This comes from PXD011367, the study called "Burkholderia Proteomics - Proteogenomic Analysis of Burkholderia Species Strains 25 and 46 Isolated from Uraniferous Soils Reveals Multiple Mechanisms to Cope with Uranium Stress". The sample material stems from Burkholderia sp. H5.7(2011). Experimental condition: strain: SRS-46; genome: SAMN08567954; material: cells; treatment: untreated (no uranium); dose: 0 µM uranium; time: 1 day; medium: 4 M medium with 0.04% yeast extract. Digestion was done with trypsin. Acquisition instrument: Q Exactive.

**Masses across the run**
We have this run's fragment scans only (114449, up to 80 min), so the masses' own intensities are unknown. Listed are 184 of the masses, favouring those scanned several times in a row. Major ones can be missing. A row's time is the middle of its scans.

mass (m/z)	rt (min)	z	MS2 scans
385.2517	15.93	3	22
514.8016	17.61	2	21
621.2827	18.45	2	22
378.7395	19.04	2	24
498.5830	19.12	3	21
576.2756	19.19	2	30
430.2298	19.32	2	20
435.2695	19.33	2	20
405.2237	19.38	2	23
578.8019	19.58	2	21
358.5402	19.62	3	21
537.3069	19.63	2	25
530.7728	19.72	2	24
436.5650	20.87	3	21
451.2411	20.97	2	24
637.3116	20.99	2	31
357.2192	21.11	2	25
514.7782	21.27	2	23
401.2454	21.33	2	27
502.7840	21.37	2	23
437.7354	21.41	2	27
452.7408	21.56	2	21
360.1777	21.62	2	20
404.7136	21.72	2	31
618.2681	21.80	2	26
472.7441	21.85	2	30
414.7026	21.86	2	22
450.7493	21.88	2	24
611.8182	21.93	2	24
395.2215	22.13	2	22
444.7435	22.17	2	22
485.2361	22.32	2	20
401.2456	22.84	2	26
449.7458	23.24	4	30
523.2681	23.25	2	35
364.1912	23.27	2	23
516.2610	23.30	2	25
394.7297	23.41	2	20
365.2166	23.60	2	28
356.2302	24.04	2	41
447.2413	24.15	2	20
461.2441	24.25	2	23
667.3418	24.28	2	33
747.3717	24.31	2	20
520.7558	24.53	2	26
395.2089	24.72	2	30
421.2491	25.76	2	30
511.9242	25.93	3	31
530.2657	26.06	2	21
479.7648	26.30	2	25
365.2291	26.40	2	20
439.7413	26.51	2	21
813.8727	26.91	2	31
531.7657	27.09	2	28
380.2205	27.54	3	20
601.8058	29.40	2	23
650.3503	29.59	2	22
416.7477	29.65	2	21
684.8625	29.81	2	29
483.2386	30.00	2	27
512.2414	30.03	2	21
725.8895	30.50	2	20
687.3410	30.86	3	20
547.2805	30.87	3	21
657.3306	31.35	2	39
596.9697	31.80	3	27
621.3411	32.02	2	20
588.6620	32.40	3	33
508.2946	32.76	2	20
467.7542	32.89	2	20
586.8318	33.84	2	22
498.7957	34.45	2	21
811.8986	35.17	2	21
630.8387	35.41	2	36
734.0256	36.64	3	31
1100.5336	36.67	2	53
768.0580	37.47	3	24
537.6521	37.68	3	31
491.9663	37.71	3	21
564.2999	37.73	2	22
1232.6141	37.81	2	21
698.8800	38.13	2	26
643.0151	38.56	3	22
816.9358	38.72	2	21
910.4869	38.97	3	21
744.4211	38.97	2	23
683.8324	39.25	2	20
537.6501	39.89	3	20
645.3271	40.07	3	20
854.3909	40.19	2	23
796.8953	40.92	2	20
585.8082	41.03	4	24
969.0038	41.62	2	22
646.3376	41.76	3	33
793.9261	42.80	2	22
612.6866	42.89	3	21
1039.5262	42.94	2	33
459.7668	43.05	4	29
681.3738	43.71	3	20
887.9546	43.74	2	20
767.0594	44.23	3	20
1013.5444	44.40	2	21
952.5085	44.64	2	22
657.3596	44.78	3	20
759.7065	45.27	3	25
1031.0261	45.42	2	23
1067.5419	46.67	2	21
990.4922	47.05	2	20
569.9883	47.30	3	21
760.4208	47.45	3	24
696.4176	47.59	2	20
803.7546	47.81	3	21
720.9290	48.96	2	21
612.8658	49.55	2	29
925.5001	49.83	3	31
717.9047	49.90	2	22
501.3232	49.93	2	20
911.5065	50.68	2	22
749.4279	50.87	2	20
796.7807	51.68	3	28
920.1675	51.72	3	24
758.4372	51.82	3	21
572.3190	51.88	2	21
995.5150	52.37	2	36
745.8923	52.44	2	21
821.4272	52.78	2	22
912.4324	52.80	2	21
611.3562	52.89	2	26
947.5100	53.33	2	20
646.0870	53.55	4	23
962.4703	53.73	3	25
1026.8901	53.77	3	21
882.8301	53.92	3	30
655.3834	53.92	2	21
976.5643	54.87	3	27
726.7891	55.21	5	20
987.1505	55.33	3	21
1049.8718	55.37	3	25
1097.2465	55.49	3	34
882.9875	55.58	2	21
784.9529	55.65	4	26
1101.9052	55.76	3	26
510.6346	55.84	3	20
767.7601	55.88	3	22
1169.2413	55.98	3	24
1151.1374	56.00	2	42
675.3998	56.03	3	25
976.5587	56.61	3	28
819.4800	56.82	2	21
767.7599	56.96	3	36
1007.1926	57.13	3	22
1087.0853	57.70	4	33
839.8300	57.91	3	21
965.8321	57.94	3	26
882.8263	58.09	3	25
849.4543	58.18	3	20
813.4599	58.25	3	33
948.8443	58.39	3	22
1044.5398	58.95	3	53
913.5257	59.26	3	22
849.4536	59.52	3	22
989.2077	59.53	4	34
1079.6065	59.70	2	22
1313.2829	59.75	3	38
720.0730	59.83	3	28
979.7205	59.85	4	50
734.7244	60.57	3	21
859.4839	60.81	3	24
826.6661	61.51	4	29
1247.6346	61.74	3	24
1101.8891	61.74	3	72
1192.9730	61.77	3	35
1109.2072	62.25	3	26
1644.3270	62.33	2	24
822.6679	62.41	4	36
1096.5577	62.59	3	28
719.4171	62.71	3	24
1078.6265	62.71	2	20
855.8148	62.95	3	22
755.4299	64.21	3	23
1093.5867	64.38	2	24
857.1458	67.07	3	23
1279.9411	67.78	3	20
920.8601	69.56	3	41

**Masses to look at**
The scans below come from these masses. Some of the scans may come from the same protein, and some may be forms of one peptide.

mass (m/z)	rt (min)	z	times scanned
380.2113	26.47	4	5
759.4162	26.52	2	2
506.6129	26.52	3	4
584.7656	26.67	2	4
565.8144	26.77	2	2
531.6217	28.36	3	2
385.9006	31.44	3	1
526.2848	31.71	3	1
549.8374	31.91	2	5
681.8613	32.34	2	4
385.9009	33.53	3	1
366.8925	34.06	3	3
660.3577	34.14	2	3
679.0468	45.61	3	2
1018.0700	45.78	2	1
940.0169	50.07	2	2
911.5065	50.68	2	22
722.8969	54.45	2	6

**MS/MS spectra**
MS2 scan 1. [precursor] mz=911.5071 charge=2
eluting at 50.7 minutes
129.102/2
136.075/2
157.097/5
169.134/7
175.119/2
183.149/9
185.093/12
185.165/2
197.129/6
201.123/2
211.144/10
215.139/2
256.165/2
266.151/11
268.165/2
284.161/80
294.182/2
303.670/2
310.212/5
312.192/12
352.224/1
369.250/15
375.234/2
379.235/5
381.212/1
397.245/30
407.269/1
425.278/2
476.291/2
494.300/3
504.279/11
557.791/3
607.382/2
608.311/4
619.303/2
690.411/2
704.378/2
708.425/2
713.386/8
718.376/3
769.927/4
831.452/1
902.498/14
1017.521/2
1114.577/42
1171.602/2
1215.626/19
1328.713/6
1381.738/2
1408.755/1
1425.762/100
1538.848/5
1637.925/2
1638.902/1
Labelled peaks:
- 175.119: y1
- 375.234: y3
- 504.279: y4
- 619.303: y5
- 718.376: y6
- 831.452: y7
- 902.498: y8
- 1017.521: y9
- 1114.577: y10
- 557.791: y10++
- 1215.626: y11
- 608.311: y11++
- 1328.713: y12
- 1425.762: y13
- 713.386: y13++
- 1538.848: y14
- 769.927: y14++
- 1637.925: y15
- 185.093: b2
- 284.161: b3
- 397.245: b4
- 494.300: b5
- 607.382: b6
- 708.425: b7
- 704.378: y13-H2O++
- 266.151: b3-H2O
- 379.235: b4-H2O
- 476.291: b5-H2O
- 690.411: b7-H2O
- 157.097: a2
- 256.165: a3
- 369.250: a4
- 169.134: int. PV-CO
- 183.149: int. LP-CO
- 197.129: int. PV
- 201.123: int. TV
- 211.144: int. LP
- 215.139: int. IT
- 294.182: int. PIT-H2O
- 310.212: int. PVL
- 312.192: int. PIT
- 407.269: int. PVLP
- 425.278: int. LPIT
Assignment: SPVLPITPDAIVDETVR
Match confidence: 99%

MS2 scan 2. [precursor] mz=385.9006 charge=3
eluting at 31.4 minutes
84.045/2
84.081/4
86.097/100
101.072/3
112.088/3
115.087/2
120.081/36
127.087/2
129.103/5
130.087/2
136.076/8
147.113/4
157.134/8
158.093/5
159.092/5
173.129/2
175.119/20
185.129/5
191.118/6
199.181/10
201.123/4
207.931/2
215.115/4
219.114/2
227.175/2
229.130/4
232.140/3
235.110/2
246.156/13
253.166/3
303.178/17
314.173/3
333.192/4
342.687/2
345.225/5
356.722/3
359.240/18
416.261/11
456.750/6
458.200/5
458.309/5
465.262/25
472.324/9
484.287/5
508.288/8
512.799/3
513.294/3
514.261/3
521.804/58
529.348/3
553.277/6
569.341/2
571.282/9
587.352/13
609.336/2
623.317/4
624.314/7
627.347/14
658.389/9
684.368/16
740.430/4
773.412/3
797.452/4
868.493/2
Labelled peaks:
- 175.119: y1
- 246.156: y2
- 359.240: y3
- 472.324: y4
- 587.352: y5
- 773.412: y6
- 465.262: y7++
- 521.804: y8++
- 227.175: b2
- 569.341: b4
- 684.368: b5
- 342.687: b5++
- 797.452: b6
- 158.093: y1-NH3
- 229.130: y2-NH3
- 456.750: y7-NH3++
- 512.799: y8-H2O++
- 513.294: y8-NH3++
- 199.181: a2
- 157.134: int. LA-CO
- 185.129: int. LA
- 458.200: int. RE(cam)D
- 571.282: int. LRE(cam)D
- 86.097: Imm-L/I
- 112.088: Imm-R-NH3
Assignment: ILRE(cam)DLLAR
Match confidence: 75%
Alternatives: something else [25%]

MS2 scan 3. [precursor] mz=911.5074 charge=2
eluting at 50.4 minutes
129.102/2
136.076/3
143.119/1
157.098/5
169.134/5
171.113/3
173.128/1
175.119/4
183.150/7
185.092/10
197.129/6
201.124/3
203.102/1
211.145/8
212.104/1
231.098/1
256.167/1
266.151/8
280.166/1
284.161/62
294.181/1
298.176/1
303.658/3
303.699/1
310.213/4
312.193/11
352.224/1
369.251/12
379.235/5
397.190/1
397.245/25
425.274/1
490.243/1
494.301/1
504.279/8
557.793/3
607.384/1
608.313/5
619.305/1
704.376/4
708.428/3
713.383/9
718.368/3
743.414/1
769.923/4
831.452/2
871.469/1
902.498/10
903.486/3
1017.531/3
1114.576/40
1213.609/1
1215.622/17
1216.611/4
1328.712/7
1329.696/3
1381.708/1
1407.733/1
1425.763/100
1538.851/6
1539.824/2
Same precursor as scan 1 and at about the same time. Shared peaks include that scan's y10++, y11, y11++, y12, y13, y13++, y14 and y14++.
Labelled peaks:
- 175.119: y1
- 504.279: y4
- 619.305: y5
- 718.368: y6
- 831.452: y7
- 902.498: y8
- 1017.531: y9
- 1114.576: y10
- 557.793: y10++
- 1215.622: y11
- 608.313: y11++
- 1328.712: y12
- 1425.763: y13
- 713.383: y13++
- 1538.851: y14
- 769.923: y14++
- 185.092: b2
- 284.161: b3
- 397.245: b4
- 494.301: b5
- 607.384: b6
- 708.428: b7
- 1407.733: y13-H2O
- 704.376: y13-H2O++
- 266.151: b3-H2O
- 379.235: b4-H2O
- 157.098: a2
- 256.167: a3
- 369.251: a4
- 169.134: int. PV-CO
- 173.128: int. TV-CO
- 183.150: int. LP-CO
- 197.129: int. PV
- 201.124: int. TV
- 203.102: int. ET-CO
- 211.145: int. LP
- 231.098: int. ET
- 294.181: int. PIT-H2O
- 310.213: int. PVL
- 312.193: int. PIT
- 425.274: int. LPIT
Assignment: SPVLPITPDAIVDETVR
Match confidence: 99%

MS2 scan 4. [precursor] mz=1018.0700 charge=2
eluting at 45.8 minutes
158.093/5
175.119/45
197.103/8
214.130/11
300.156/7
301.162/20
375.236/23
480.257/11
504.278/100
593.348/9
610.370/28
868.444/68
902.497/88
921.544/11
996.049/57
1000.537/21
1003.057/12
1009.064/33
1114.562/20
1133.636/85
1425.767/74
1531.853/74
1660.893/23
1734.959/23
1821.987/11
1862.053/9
Relative to scan 3, the neutral mass is about 213.13 Da heavier. The peaks in common include scan 3's y1, y4, y8 and y13. Moved by the same mass: that scan's b4 to 610.370 (b6 here).
Labelled peaks:
- 175.119: y1
- 375.236: y3
- 504.278: y4
- 902.497: y8
- 1425.767: y13
- 1734.959: y16
- 1821.987: y17
- 214.130: b2
- 301.162: b3
- 610.370: b6
- 1133.636: b11
- 1531.853: b15
- 1660.893: b16
- 158.093: y1-NH3
- 197.103: b2-NH3
- 480.257: b5-NH3
- 593.348: b6-NH3
- 1009.064: precursor-H2O++
- 300.156: int. DAI
Assignment: GRSPVLPITPDAIVDETVR
Match confidence: 90%

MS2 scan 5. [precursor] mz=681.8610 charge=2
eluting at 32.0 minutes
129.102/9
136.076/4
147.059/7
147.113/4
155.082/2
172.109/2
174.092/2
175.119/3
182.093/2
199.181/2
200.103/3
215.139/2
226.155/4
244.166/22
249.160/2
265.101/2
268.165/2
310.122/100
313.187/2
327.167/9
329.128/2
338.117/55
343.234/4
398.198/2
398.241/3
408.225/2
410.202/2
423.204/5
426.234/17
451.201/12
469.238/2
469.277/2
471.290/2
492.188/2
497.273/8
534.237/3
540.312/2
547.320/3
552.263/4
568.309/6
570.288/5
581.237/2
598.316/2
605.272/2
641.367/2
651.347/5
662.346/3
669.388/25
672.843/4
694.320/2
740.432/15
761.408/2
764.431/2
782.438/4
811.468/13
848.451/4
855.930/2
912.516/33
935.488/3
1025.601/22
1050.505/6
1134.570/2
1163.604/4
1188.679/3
Labelled peaks:
- 147.113: y1
- 244.166: y2
- 343.234: y3
- 471.290: y5
- 669.388: y7
- 740.432: y8
- 811.468: y9
- 912.516: y10
- 1025.601: y11
- 338.117: b2
- 451.201: b3
- 694.320: b6
- 129.102: y1-H2O
- 226.155: y2-H2O
- 534.237: b4-H2O
- 605.272: b5-H2O
- 147.059: a1
- 310.122: a2
- 423.204: a3
- 215.139: int. IT
- 268.165: int. AVP
- 327.167: int. APTG
- 426.234: int. PTGAV
- 136.076: Imm-Y
Assignment: (carb)-MYITAAPTGAVPK
Match confidence: 85%
Alternatives: something else [15%]

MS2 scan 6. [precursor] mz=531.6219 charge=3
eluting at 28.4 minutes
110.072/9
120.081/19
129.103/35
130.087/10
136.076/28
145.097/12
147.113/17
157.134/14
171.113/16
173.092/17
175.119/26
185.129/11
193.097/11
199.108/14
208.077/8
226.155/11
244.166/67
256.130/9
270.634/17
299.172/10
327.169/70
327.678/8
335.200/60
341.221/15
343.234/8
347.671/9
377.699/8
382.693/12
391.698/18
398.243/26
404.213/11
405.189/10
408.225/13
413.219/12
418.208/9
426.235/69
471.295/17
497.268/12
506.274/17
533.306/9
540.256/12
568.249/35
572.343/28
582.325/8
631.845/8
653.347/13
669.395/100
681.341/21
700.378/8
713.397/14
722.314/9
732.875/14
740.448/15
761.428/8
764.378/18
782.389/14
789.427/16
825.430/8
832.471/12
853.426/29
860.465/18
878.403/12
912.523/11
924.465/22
Compared with scan 5, the neutral mass is about 230.14 Da heavier. The peaks in common include that scan's y1, y2, y3, y5, y7 and y10. Shifted by that mass: scan 5's b3 to 681.341 (b5 here), b6 to 924.465 (b8 here).
Labelled peaks:
- 147.113: y1
- 244.166: y2
- 343.234: y3
- 471.295: y5
- 572.343: y6
- 669.395: y7
- 335.200: y7++
- 912.523: y10
- 405.189: b3
- 681.341: b5
- 782.389: b6
- 391.698: b6++
- 853.426: b7
- 924.465: b8
- 129.103: y1-H2O
- 130.087: y1-NH3
- 226.155: y2-H2O
- 764.378: b6-H2O
- 382.693: b6-H2O++
- 789.427: b7-CH4SO
- 418.208: b7-H2O++
- 860.465: b8-CH4SO
- 653.347: a5
- 825.430: a7
- 145.097: int. TA-CO
- 171.113: int. AV
- 173.092: int. TA
- 199.108: int. PT
- 256.130: int. PTG
- 327.169: int. APTG
- 426.235: int. PTGAV
- 136.076: Imm-Y
Assignment: TRM(ox)YITAAPTGAVPK
Match confidence: 99%

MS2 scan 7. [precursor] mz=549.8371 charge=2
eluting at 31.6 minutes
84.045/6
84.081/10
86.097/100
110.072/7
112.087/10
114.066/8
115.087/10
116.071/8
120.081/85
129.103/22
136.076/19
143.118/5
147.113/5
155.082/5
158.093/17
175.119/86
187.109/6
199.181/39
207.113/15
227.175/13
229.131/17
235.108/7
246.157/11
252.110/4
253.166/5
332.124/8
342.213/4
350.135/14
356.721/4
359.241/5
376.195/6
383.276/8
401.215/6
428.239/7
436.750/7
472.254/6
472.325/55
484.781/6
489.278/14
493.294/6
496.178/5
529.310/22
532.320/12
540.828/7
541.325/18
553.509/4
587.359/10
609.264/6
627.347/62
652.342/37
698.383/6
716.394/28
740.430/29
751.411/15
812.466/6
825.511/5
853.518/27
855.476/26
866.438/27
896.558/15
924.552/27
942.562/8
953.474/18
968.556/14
Labelled peaks:
- 175.119: y1
- 246.157: y2
- 359.241: y3
- 472.325: y4
- 716.394: y6
- 436.750: y7++
- 493.294: y8++
- 227.175: b2
- 383.276: b3
- 627.347: b5
- 740.430: b6
- 853.518: b7
- 924.552: b8
- 158.093: y1-NH3
- 229.131: y2-NH3
- 342.213: y3-NH3
- 698.383: y6-H2O
- 855.476: y7-NH3
- 428.239: y7-NH3++
- 968.556: y8-NH3
- 484.781: y8-NH3++
- 199.181: a2
- 896.558: a8
- 540.828: precursor-H2O++
- 541.325: precursor-NH3++
- 84.045: Imm-E-H2O
- 86.097: Imm-L/I
- 112.087: Imm-R-NH3
Assignment: ILREDLLAR
Match confidence: 99%

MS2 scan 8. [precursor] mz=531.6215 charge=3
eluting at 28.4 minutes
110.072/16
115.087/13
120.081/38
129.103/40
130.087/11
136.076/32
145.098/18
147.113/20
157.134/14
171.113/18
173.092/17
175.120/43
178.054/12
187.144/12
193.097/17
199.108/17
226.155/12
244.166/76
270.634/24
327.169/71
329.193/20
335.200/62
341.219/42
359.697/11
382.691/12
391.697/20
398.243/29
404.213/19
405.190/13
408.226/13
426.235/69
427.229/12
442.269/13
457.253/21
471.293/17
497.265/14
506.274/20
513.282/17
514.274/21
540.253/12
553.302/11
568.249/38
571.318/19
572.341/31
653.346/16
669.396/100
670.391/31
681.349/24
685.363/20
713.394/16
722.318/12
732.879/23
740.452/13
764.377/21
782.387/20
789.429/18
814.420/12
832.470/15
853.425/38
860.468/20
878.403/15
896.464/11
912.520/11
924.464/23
The same precursor as scan 6 and at about the same time. Recurring here: that scan's b8, y1, y2, y5, y6, y7, y7++ and y10.
Labelled peaks:
- 147.113: y1
- 244.166: y2
- 471.293: y5
- 572.341: y6
- 669.396: y7
- 335.200: y7++
- 912.520: y10
- 405.190: b3
- 782.387: b6
- 391.697: b6++
- 853.425: b7
- 924.464: b8
- 129.103: y1-H2O
- 130.087: y1-NH3
- 226.155: y2-H2O
- 764.377: b6-H2O
- 382.691: b6-H2O++
- 789.429: b7-CH4SO
- 860.468: b8-CH4SO
- 896.464: a8
- 327.169: int. APTG
- 426.235: int. PTGAV
- 136.076: Imm-Y
Assignment: TRM(ox)YITAAPTGAVPK
Match confidence: 99%

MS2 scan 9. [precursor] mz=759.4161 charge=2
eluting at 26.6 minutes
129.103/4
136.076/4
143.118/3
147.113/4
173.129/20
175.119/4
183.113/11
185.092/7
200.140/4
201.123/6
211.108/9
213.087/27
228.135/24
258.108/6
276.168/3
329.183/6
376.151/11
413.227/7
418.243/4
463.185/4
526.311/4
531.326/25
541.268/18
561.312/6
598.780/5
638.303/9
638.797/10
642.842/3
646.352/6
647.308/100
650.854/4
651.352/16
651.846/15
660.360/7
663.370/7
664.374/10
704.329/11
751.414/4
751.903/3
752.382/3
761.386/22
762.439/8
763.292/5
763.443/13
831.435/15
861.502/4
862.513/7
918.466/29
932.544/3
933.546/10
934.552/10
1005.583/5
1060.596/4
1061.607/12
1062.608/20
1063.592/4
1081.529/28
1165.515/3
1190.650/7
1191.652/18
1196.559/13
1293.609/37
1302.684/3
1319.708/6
Labelled peaks:
- 175.119: y1
- 276.168: y2
- 413.227: y3
- 526.311: y4
- 663.370: y5
- 762.439: y6
- 861.502: y7
- 932.544: y8
- 1060.596: y10
- 201.123: b2
- 329.183: b3
- 183.113: b2-H2O
- 173.129: a2
Assignment: SIQEGAAVVHLHTR
Match confidence: 90%

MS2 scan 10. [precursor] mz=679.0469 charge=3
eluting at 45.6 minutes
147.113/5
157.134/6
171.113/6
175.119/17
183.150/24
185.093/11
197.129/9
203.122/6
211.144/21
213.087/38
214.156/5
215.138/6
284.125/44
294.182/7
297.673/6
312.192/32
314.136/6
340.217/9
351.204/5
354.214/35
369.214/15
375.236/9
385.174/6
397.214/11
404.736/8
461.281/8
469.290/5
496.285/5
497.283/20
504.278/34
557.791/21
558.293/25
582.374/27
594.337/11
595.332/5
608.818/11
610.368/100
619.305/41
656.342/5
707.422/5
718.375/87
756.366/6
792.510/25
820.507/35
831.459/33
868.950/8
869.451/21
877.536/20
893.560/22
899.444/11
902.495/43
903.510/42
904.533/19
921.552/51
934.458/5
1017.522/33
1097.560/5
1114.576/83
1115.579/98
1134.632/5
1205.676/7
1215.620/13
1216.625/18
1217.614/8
The same neutral mass as scan 4, in a different charge state and at about the same time. Shared peaks include that scan's b6, y1, y3, y4 and y8.
Labelled peaks:
- 175.119: y1
- 375.236: y3
- 504.278: y4
- 619.305: y5
- 718.375: y6
- 831.459: y7
- 902.495: y8
- 1017.522: y9
- 1114.576: y10
- 557.791: y10++
- 1215.620: y11
- 497.283: b5
- 610.368: b6
- 707.422: b7
- 354.214: b7++
- 820.507: b8
- 921.552: b9
- 461.281: b9++
- 656.342: y12-NH3++
- 904.533: b9-NH3
- 469.290: a5
- 582.374: a6
- 792.510: a8
- 893.560: a9
- 183.150: int. LP-CO
- 185.093: int. SP
- 197.129: int. PV
- 211.144: int. LP
- 213.087: int. PD
- 215.138: int. IT
- 284.125: int. PDA
- 294.182: int. PIT-H2O
- 312.192: int. PIT
- 314.136: int. TPD
- 385.174: int. TPDA
- 558.293: y10++ isotope
- 1115.579: y10 isotope
- 1216.625: y11 isotope
Assignment: GRSPVLPITPDAIVDETVR
Match confidence: 99%

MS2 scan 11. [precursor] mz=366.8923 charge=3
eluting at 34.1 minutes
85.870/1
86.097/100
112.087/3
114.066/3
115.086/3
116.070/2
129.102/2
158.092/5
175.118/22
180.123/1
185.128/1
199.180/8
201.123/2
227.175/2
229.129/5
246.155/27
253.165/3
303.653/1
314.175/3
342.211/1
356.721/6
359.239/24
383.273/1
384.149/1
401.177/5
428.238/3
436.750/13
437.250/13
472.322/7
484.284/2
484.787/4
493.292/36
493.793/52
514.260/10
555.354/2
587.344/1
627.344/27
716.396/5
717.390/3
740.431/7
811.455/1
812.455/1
Same neutral mass as scan 7, in a different charge state, but 2 min later. Recurring here: scan 7's b6, y1, y2, y3, y4, y6, y7++ and y8++.
Labelled peaks:
- 175.118: y1
- 246.155: y2
- 359.239: y3
- 180.123: y3++
- 472.322: y4
- 587.344: y5
- 716.396: y6
- 436.750: y7++
- 493.292: y8++
- 227.175: b2
- 383.273: b3
- 627.344: b5
- 314.175: b5++
- 740.431: b6
- 158.092: y1-NH3
- 229.129: y2-NH3
- 342.211: y3-NH3
- 428.238: y7-NH3++
- 484.284: y8-H2O++
- 199.180: a2
- 185.128: int. LA
- 401.177: int. RED
- 514.260: int. LRED
- 86.097: Imm-L/I
- 112.087: Imm-R-NH3
- 437.250: y7++ isotope
Assignment: ILREDLLAR
Match confidence: 99%

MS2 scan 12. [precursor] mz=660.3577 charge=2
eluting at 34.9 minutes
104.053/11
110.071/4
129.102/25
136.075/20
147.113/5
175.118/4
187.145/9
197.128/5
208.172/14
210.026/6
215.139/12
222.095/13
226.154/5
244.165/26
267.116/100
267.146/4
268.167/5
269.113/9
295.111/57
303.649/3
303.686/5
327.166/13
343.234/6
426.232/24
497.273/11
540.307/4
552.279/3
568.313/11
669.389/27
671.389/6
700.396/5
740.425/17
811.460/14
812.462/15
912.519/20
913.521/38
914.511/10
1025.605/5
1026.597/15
Compared with scan 5, the neutral mass is about 43.01 Da lighter. The peaks in common include scan 5's y1, y2, y3, y7, y8, y9, y10 and y11. Moved by the same mass: that scan's b2 to 295.111.
Labelled peaks:
- 147.113: y1
- 244.165: y2
- 343.234: y3
- 669.389: y7
- 740.425: y8
- 811.460: y9
- 912.519: y10
- 1025.605: y11
- 295.111: b2
- 129.102: y1-H2O
- 226.154: y2-H2O
- 267.116: a2
- 187.145: int. IT-CO
- 197.128: int. VP
- 215.139: int. IT
- 268.167: int. AVP
- 327.166: int. APTG
- 426.232: int. PTGAV
- 104.053: Imm-M
- 136.075: Imm-Y
- 812.462: y9 isotope
Assignment: MYITAAPTGAVPK
Match confidence: 99%

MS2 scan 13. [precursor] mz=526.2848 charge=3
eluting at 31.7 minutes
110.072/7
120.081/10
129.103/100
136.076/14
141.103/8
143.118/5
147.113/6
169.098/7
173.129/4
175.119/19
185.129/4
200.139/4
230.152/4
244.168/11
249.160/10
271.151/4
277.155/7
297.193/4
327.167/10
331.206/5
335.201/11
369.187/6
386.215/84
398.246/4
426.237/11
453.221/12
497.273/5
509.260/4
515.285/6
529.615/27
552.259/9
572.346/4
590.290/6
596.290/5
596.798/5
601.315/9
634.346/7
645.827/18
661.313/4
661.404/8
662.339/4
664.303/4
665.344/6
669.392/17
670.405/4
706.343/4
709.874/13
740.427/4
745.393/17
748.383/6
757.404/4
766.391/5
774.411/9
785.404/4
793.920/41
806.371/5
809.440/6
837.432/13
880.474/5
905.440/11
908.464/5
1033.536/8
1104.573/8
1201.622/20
Relative to scan 8, the neutral mass is about 16.01 Da lighter. Shared peaks include scan 8's y1, y2, y7 and y7++. Shifted by that mass: that scan's b6 to 766.391, b7 to 837.432, b8 to 908.464.
Labelled peaks:
- 147.113: y1
- 244.168: y2
- 669.392: y7
- 335.201: y7++
- 740.427: y8
- 552.259: b4
- 665.344: b5
- 766.391: b6
- 837.432: b7
- 908.464: b8
- 129.103: y1-H2O
- 748.383: b6-H2O
- 880.474: a8
- 136.076: Imm-Y
Assignment: TRMYITAAPTGAVPK
Match confidence: 90%

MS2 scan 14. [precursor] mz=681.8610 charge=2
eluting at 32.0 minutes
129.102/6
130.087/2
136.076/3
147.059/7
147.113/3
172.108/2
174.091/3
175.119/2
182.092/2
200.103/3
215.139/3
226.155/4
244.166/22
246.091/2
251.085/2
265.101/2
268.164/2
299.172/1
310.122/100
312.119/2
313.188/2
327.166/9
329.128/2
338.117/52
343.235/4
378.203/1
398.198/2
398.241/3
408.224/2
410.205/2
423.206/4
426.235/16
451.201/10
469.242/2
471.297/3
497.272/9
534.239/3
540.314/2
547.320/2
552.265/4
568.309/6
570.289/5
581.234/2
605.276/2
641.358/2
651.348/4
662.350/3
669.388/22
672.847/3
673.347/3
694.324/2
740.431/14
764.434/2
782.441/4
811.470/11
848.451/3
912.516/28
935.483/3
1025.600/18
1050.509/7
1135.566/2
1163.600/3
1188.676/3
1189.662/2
Same precursor as scan 5 and at about the same time. Recurring here: that scan's y2, y3, y5, y7, y8, y9, y10 and y11.
Labelled peaks:
- 147.113: y1
- 244.166: y2
- 343.235: y3
- 471.297: y5
- 669.388: y7
- 740.431: y8
- 811.470: y9
- 912.516: y10
- 1025.600: y11
- 338.117: b2
- 451.201: b3
- 694.324: b6
- 129.102: y1-H2O
- 130.087: y1-NH3
- 226.155: y2-H2O
- 534.239: b4-H2O
- 605.276: b5-H2O
- 147.059: a1
- 310.122: a2
- 423.206: a3
- 672.847: precursor-H2O++
- 673.347: precursor-NH3++
- 215.139: int. IT
- 268.164: int. AVP
- 327.166: int. APTG
- 378.203: int. YIT
- 426.235: int. PTGAV
- 136.076: Imm-Y
Assignment: (carb)-MYITAAPTGAVPK
Match confidence: 85%
Alternatives: something else [15%]

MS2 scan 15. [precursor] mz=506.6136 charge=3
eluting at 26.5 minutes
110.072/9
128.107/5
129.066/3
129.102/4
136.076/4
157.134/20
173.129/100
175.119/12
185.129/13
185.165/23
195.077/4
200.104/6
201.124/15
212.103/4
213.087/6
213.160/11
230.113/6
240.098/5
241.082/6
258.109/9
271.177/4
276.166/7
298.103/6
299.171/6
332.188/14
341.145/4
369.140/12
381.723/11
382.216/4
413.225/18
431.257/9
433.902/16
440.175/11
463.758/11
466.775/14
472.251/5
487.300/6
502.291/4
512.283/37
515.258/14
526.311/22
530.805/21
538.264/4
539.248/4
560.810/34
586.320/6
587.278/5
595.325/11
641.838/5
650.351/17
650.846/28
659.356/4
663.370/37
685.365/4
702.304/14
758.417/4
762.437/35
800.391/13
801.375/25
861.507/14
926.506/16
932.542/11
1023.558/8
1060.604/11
Same neutral mass as scan 9, in a different charge state and at about the same time. Shared peaks include scan 9's y2, y3, y4, y5, y6, y7, y8 and y10.
Labelled peaks:
- 175.119: y1
- 276.166: y2
- 413.225: y3
- 526.311: y4
- 663.370: y5
- 332.188: y5++
- 762.437: y6
- 381.723: y6++
- 861.507: y7
- 431.257: y7++
- 932.542: y8
- 466.775: y8++
- 502.291: y9++
- 1060.604: y10
- 530.805: y10++
- 595.325: y11++
- 659.356: y12++
- 201.124: b2
- 586.320: y11-H2O++
- 650.351: y12-H2O++
- 650.846: y12-NH3++
- 173.129: a2
- 129.066: int. GA
- 200.104: int. GAA
- 230.113: int. QE-CO
- 240.098: int. QE-H2O
- 258.109: int. QE
- 299.171: int. GAAV
- 110.072: Imm-H
Assignment: SIQEGAAVVHLHTR
Match confidence: 99%
Probably mixed in: VLVDDEAPR, charge 2, m/z 507.27; its peaks: b2 213.160, y4 472.251, y5 587.278, y6 702.304, y7 801.375

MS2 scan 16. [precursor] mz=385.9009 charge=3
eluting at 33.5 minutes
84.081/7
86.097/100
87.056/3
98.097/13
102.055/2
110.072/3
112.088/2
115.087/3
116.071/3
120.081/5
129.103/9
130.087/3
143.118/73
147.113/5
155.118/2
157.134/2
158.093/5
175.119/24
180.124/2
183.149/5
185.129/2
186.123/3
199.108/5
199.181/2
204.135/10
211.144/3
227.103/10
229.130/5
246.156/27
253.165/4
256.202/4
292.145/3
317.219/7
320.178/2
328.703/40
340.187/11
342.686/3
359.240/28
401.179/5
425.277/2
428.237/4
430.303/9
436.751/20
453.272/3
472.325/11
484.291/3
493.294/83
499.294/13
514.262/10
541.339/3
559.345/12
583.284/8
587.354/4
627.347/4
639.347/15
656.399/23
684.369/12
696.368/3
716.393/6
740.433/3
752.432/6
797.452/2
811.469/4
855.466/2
Compared with scan 7, this peptide measures about 57.02 Da heavier. Shared peaks include that scan's y1, y2, y3, y4, y6, y7++ and y8++. Shifted by that mass: scan 7's b5 to 684.369, b6 to 797.452.
Labelled peaks:
- 175.119: y1
- 246.156: y2
- 359.240: y3
- 180.124: y3++
- 472.325: y4
- 587.354: y5
- 716.393: y6
- 436.751: y7++
- 493.294: y8++
- 684.369: b5
- 342.686: b5++
- 797.452: b6
- 158.093: y1-NH3
- 229.130: y2-NH3
- 855.466: y7-NH3
- 428.237: y7-NH3++
- 484.291: y8-H2O++
- 143.118: a1
- 256.202: a2
- 157.134: int. LA-CO
- 185.129: int. LA
- 401.179: int. RED
- 514.262: int. LRED
- 86.097: Imm-L/I
- 102.055: Imm-E
- 112.088: Imm-R-NH3
Assignment: (cam)-ILREDLLAR
Match confidence: 85%
Alternatives: something else [15%]

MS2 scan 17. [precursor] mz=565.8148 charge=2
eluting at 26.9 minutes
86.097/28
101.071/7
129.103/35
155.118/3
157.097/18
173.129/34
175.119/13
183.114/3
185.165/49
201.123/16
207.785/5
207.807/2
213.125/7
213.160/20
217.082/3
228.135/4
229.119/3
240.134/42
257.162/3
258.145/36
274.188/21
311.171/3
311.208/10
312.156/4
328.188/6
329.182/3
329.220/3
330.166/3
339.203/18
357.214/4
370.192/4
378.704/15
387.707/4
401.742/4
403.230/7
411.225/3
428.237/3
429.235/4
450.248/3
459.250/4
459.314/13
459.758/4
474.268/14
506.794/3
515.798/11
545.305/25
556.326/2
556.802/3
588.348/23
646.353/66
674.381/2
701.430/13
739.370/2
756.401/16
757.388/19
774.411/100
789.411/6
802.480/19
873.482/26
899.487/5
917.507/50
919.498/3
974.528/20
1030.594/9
Labelled peaks:
- 175.119: y1
- 274.188: y2
- 403.230: y3
- 474.268: y4
- 545.305: y5
- 646.353: y6
- 774.411: y7
- 387.707: y7++
- 873.482: y8
- 974.528: y9
- 157.097: b2
- 258.145: b3
- 357.214: b4
- 257.162: y2-NH3
- 756.401: y7-H2O
- 757.388: y7-NH3
- 378.704: y7-H2O++
- 428.237: y8-H2O++
- 240.134: b3-H2O
- 339.203: b4-H2O
- 129.103: a2
- 329.220: a4
- 556.802: precursor-H2O++
- 173.129: int. VT-CO
- 183.114: int. VT-H2O
- 201.123: int. VT
- 228.135: int. VQ
- 229.119: int. EV
- 311.171: int. TVQ-H2O
- 329.182: int. TVQ
- 101.071: Imm-Q
Assignment: GVTVQTAAEVR
Match confidence: 99%

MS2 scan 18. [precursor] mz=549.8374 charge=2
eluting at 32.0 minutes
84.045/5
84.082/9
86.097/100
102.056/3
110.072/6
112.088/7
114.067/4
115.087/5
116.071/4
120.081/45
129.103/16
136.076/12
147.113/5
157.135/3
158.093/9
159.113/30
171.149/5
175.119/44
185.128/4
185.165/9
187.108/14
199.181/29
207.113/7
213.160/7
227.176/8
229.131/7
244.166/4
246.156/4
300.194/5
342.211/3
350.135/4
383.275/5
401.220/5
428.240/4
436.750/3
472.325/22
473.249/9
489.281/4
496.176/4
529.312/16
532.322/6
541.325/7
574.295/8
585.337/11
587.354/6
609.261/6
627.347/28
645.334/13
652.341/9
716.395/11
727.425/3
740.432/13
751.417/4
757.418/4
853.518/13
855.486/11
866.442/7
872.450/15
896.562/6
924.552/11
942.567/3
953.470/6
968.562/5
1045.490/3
The same precursor as scan 7 and at about the same time. Shared peaks include that scan's b6, b7, b8, y1, y2, y4, y6 and y7++.
Labelled peaks:
- 175.119: y1
- 246.156: y2
- 472.325: y4
- 587.354: y5
- 716.395: y6
- 436.750: y7++
- 227.176: b2
- 383.275: b3
- 627.347: b5
- 740.432: b6
- 853.518: b7
- 924.552: b8
- 158.093: y1-NH3
- 229.131: y2-NH3
- 342.211: y3-NH3
- 428.240: y7-NH3++
- 968.562: y8-NH3
- 199.181: a2
- 896.562: a8
- 541.325: precursor-NH3++
- 157.135: int. LA-CO
- 185.128: int. LA
- 84.045: Imm-E-H2O
- 86.097: Imm-L/I
- 102.056: Imm-E
- 112.088: Imm-R-NH3
Assignment: ILREDLLAR
Match confidence: 99%

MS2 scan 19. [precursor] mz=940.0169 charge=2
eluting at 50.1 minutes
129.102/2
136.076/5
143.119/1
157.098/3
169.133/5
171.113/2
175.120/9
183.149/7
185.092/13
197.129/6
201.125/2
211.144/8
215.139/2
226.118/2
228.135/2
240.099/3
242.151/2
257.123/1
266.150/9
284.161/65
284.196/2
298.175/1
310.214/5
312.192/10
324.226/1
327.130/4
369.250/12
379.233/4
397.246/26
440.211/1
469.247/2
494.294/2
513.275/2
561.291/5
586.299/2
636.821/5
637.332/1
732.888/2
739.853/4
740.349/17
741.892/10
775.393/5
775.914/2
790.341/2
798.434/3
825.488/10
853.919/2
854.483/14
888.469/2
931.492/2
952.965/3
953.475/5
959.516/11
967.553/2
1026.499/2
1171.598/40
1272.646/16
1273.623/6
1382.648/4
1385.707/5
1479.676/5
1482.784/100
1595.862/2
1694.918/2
Relative to scan 3, this peptide measures about 57.02 Da heavier. The peaks in common include scan 3's b2, b3, b4, b5 and y1. Shifted by that mass: that scan's y4 to 561.291, y6 to 775.393, y7 to 888.469, y8 to 959.516, y10 to 1171.598.
Labelled peaks:
- 175.120: y1
- 561.291: y4
- 775.393: y6
- 888.469: y7
- 959.516: y8
- 1171.598: y10
- 586.299: y10++
- 1272.646: y11
- 636.821: y11++
- 1385.707: y12
- 1482.784: y13
- 741.892: y13++
- 1595.862: y14
- 798.434: y14++
- 1694.918: y15
- 185.092: b2
- 284.161: b3
- 397.246: b4
- 494.294: b5
- 732.888: y13-H2O++
- 266.150: b3-H2O
- 379.233: b4-H2O
- 157.098: a2
- 369.250: a4
- 931.492: precursor-NH3++
- 169.133: int. PV-CO
- 183.149: int. LP-CO
- 197.129: int. PV
- 201.125: int. TV
- 211.144: int. LP
- 215.139: int. IT
- 284.196: int. AIV
- 310.214: int. PVL
- 312.192: int. PIT
- 324.226: int. LPI
Assignment: SPVLPITPDAIVDE(cam)TVR
Match confidence: 65%
Alternatives: something else [35%]

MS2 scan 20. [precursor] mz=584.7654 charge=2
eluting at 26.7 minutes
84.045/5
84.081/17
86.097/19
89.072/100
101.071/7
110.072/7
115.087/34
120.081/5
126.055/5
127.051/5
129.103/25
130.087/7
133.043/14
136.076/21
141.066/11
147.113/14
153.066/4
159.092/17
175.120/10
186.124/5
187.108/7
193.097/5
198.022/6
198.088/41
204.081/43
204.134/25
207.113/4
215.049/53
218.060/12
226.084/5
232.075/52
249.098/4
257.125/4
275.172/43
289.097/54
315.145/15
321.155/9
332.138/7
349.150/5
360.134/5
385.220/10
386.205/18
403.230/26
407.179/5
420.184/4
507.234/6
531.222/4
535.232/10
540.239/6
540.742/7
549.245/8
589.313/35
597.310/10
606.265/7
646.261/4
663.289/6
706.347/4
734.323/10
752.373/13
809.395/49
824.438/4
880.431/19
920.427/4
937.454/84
Labelled peaks:
- 147.113: y1
- 204.134: y2
- 275.172: y3
- 403.230: y4
- 589.313: y5
- 752.373: y6
- 809.395: y7
- 880.431: y8
- 937.454: y9
- 549.245: y10++
- 232.075: b2
- 289.097: b3
- 360.134: b4
- 129.103: y1-H2O
- 130.087: y1-NH3
- 186.124: y2-H2O
- 187.108: y2-NH3
- 385.220: y4-H2O
- 386.205: y4-NH3
- 920.427: y9-NH3
- 204.081: a2
- 332.138: a4
- 218.060: int. C(cam)G
- 257.125: int. QAG
- 315.145: int. WQ
- 349.150: int. GAGY
- 535.232: int. GYWQ
- 84.045: Imm-Q-NH3
- 84.081: Imm-K-NH3
- 101.071: Imm-Q
- 133.043: Imm-C(cam)
- 136.076: Imm-Y
- 159.092: Imm-W
Assignment: AC(cam)GAGYWQAGK
Match confidence: 99%

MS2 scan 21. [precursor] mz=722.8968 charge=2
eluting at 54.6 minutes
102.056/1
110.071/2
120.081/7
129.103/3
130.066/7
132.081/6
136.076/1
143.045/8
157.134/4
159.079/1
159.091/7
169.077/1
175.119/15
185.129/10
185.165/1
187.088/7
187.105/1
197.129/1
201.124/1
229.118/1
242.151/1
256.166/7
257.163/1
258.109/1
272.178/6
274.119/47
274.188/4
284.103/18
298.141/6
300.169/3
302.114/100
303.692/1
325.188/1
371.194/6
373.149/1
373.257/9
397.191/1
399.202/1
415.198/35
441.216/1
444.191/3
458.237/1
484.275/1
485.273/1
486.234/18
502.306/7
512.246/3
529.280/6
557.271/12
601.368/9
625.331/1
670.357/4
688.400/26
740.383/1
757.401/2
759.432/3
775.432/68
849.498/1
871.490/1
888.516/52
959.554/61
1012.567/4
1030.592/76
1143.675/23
Labelled peaks:
- 175.119: y1
- 601.368: y5
- 688.400: y6
- 775.432: y7
- 888.516: y8
- 959.554: y9
- 486.234: b4
- 557.271: b5
- 670.357: b6
- 485.273: y4-NH3
- 871.490: y8-NH3
- 102.056: a1
- 458.237: a4
- 529.280: a5
- 242.151: int. LGA
- 159.091: Imm-W
Assignment: EWLGALSSVE(me)LAR
Match confidence: 55%
Alternatives: EWLAGLSSVE(me)LAR [5%]; something else [40%]

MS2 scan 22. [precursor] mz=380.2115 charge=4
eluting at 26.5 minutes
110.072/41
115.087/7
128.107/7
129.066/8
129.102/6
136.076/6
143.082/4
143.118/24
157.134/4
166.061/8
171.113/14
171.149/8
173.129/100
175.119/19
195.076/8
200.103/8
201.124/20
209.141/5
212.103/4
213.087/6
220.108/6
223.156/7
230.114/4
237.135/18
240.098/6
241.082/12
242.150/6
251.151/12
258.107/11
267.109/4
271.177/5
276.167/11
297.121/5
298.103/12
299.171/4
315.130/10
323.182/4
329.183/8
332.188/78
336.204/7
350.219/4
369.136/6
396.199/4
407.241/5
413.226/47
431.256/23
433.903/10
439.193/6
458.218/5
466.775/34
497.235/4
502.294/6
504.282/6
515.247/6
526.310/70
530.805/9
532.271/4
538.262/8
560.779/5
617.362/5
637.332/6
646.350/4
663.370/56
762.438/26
Same neutral mass as scan 9, at another charge and at about the same time. Shared peaks include that scan's b2, b3, y1, y2, y3, y4, y5 and y6.
Labelled peaks:
- 175.119: y1
- 276.167: y2
- 413.226: y3
- 526.310: y4
- 663.370: y5
- 332.188: y5++
- 762.438: y6
- 431.256: y7++
- 466.775: y8++
- 502.294: y9++
- 530.805: y10++
- 201.124: b2
- 329.183: b3
- 515.247: b5
- 396.199: y3-NH3
- 323.182: y5-H2O++
- 497.235: b5-H2O
- 173.129: a2
- 115.087: int. AA-CO
- 129.066: int. GA
- 143.082: int. AA
- 143.118: int. AV-CO
- 171.113: int. AV
- 200.103: int. GAA
- 209.141: int. VH-CO
- 223.156: int. HL-CO
- 230.114: int. QE-CO
- 237.135: int. VH
- 240.098: int. QE-H2O
- 242.150: int. IQ
- 251.151: int. HL
- 258.107: int. QE
- 297.121: int. QEG-H2O
- 299.171: int. GAAV
- 315.130: int. QEG
- 336.204: int. VVH
- 350.219: int. VHL
- 407.241: int. AVVH
- 110.072: Imm-H
Assignment: SIQEGAAVVHLHTR
Match confidence: 99%

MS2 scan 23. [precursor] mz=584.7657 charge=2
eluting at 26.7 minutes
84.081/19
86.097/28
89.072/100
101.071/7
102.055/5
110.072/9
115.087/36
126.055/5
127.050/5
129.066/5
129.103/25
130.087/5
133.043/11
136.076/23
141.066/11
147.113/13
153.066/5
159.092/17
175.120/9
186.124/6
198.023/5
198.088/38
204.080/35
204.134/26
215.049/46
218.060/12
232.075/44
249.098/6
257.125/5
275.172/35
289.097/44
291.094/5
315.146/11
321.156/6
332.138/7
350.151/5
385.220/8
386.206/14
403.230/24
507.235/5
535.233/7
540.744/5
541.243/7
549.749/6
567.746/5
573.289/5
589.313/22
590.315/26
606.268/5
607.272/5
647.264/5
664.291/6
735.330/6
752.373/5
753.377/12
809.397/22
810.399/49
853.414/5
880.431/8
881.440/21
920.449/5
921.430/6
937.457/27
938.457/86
The same precursor as scan 20 and at about the same time. Recurring here: scan 20's y2, y3, y4, y5, y6, y7, y8 and y9.
Labelled peaks:
- 147.113: y1
- 204.134: y2
- 275.172: y3
- 403.230: y4
- 589.313: y5
- 752.373: y6
- 809.397: y7
- 880.431: y8
- 937.457: y9
- 232.075: b2
- 289.097: b3
- 129.103: y1-H2O
- 130.087: y1-NH3
- 186.124: y2-H2O
- 385.220: y4-H2O
- 386.206: y4-NH3
- 204.080: a2
- 257.125: int. QAG
- 535.233: int. GYWQ
- 84.081: Imm-K-NH3
- 101.071: Imm-Q
- 133.043: Imm-C(cam)
- 136.076: Imm-Y
- 159.092: Imm-W
Assignment: AC(cam)GAGYWQAGK
Match confidence: 99%

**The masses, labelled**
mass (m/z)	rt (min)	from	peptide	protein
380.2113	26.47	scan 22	SIQEGAAVVHLHTR	a variant or close relative of Oxalate Biosynthetic Component A N-terminal domain-containing protein (A0A1B4PZT2)
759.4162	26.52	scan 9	SIQEGAAVVHLHTR	a variant or close relative of Oxalate Biosynthetic Component A N-terminal domain-containing protein (A0A1B4PZT2)
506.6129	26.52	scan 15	SIQEGAAVVHLHTR	a variant or close relative of Oxalate Biosynthetic Component A N-terminal domain-containing protein (A0A1B4PZT2)
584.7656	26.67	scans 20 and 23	AC(cam)GAGYWQAGK	Oxalate Biosynthetic Component A N-terminal domain-containing protein (A0A1B4PZT2)
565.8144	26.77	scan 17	GVTVQTAAEVR	a variant or close relative of Oxalate Biosynthetic Component A N-terminal domain-containing protein (A0A1B4PZT2)
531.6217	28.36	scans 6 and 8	TRM(ox)YITAAPTGAVPK	Oxalate Biosynthetic Component A N-terminal domain-containing protein (A0A1B4PZT2)
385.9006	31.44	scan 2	ILRE(cam)DLLAR (uncertain)	a variant or close relative of Oxalate Biosynthetic Component A N-terminal domain-containing protein (A0A1B4PZT2), if the peptide is right
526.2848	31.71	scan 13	TRMYITAAPTGAVPK	Oxalate Biosynthetic Component A N-terminal domain-containing protein (A0A1B4PZT2)
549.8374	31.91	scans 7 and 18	ILREDLLAR	a variant or close relative of Oxalate Biosynthetic Component A N-terminal domain-containing protein (A0A1B4PZT2)
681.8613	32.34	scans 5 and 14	(carb)-MYITAAPTGAVPK	Oxalate Biosynthetic Component A N-terminal domain-containing protein (A0A1B4PZT2)
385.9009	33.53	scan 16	(cam)-ILREDLLAR	a variant or close relative of Oxalate Biosynthetic Component A N-terminal domain-containing protein (A0A1B4PZT2)
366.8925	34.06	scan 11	ILREDLLAR	a variant or close relative of Oxalate Biosynthetic Component A N-terminal domain-containing protein (A0A1B4PZT2)
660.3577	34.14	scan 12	MYITAAPTGAVPK	Oxalate Biosynthetic Component A N-terminal domain-containing protein (A0A1B4PZT2)
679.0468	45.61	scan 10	GRSPVLPITPDAIVDETVR	Oxalate Biosynthetic Component A N-terminal domain-containing protein (A0A1B4PZT2)
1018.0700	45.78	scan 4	GRSPVLPITPDAIVDETVR	Oxalate Biosynthetic Component A N-terminal domain-containing protein (A0A1B4PZT2)
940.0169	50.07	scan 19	SPVLPITPDAIVDE(cam)TVR (uncertain)	Oxalate Biosynthetic Component A N-terminal domain-containing protein (A0A1B4PZT2), if the peptide is right
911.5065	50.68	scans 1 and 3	SPVLPITPDAIVDETVR	Oxalate Biosynthetic Component A N-terminal domain-containing protein (A0A1B4PZT2)
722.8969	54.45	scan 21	EWLGALSSVE(me)LAR (uncertain)	-

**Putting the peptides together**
- Scans 1, 3, 4, 5, 6, 7, 8, 9, 10, 11, 12, 13, 14, 15, 16, 17, 18, 20, 22 and 23: 8 peptides of Oxalate Biosynthetic Component A N-terminal domain-containing protein (WT26_26395, A0A1B4PZT2, Burkholderia cepacia) or of its close relatives. Scans 2 and 19 may belong here too.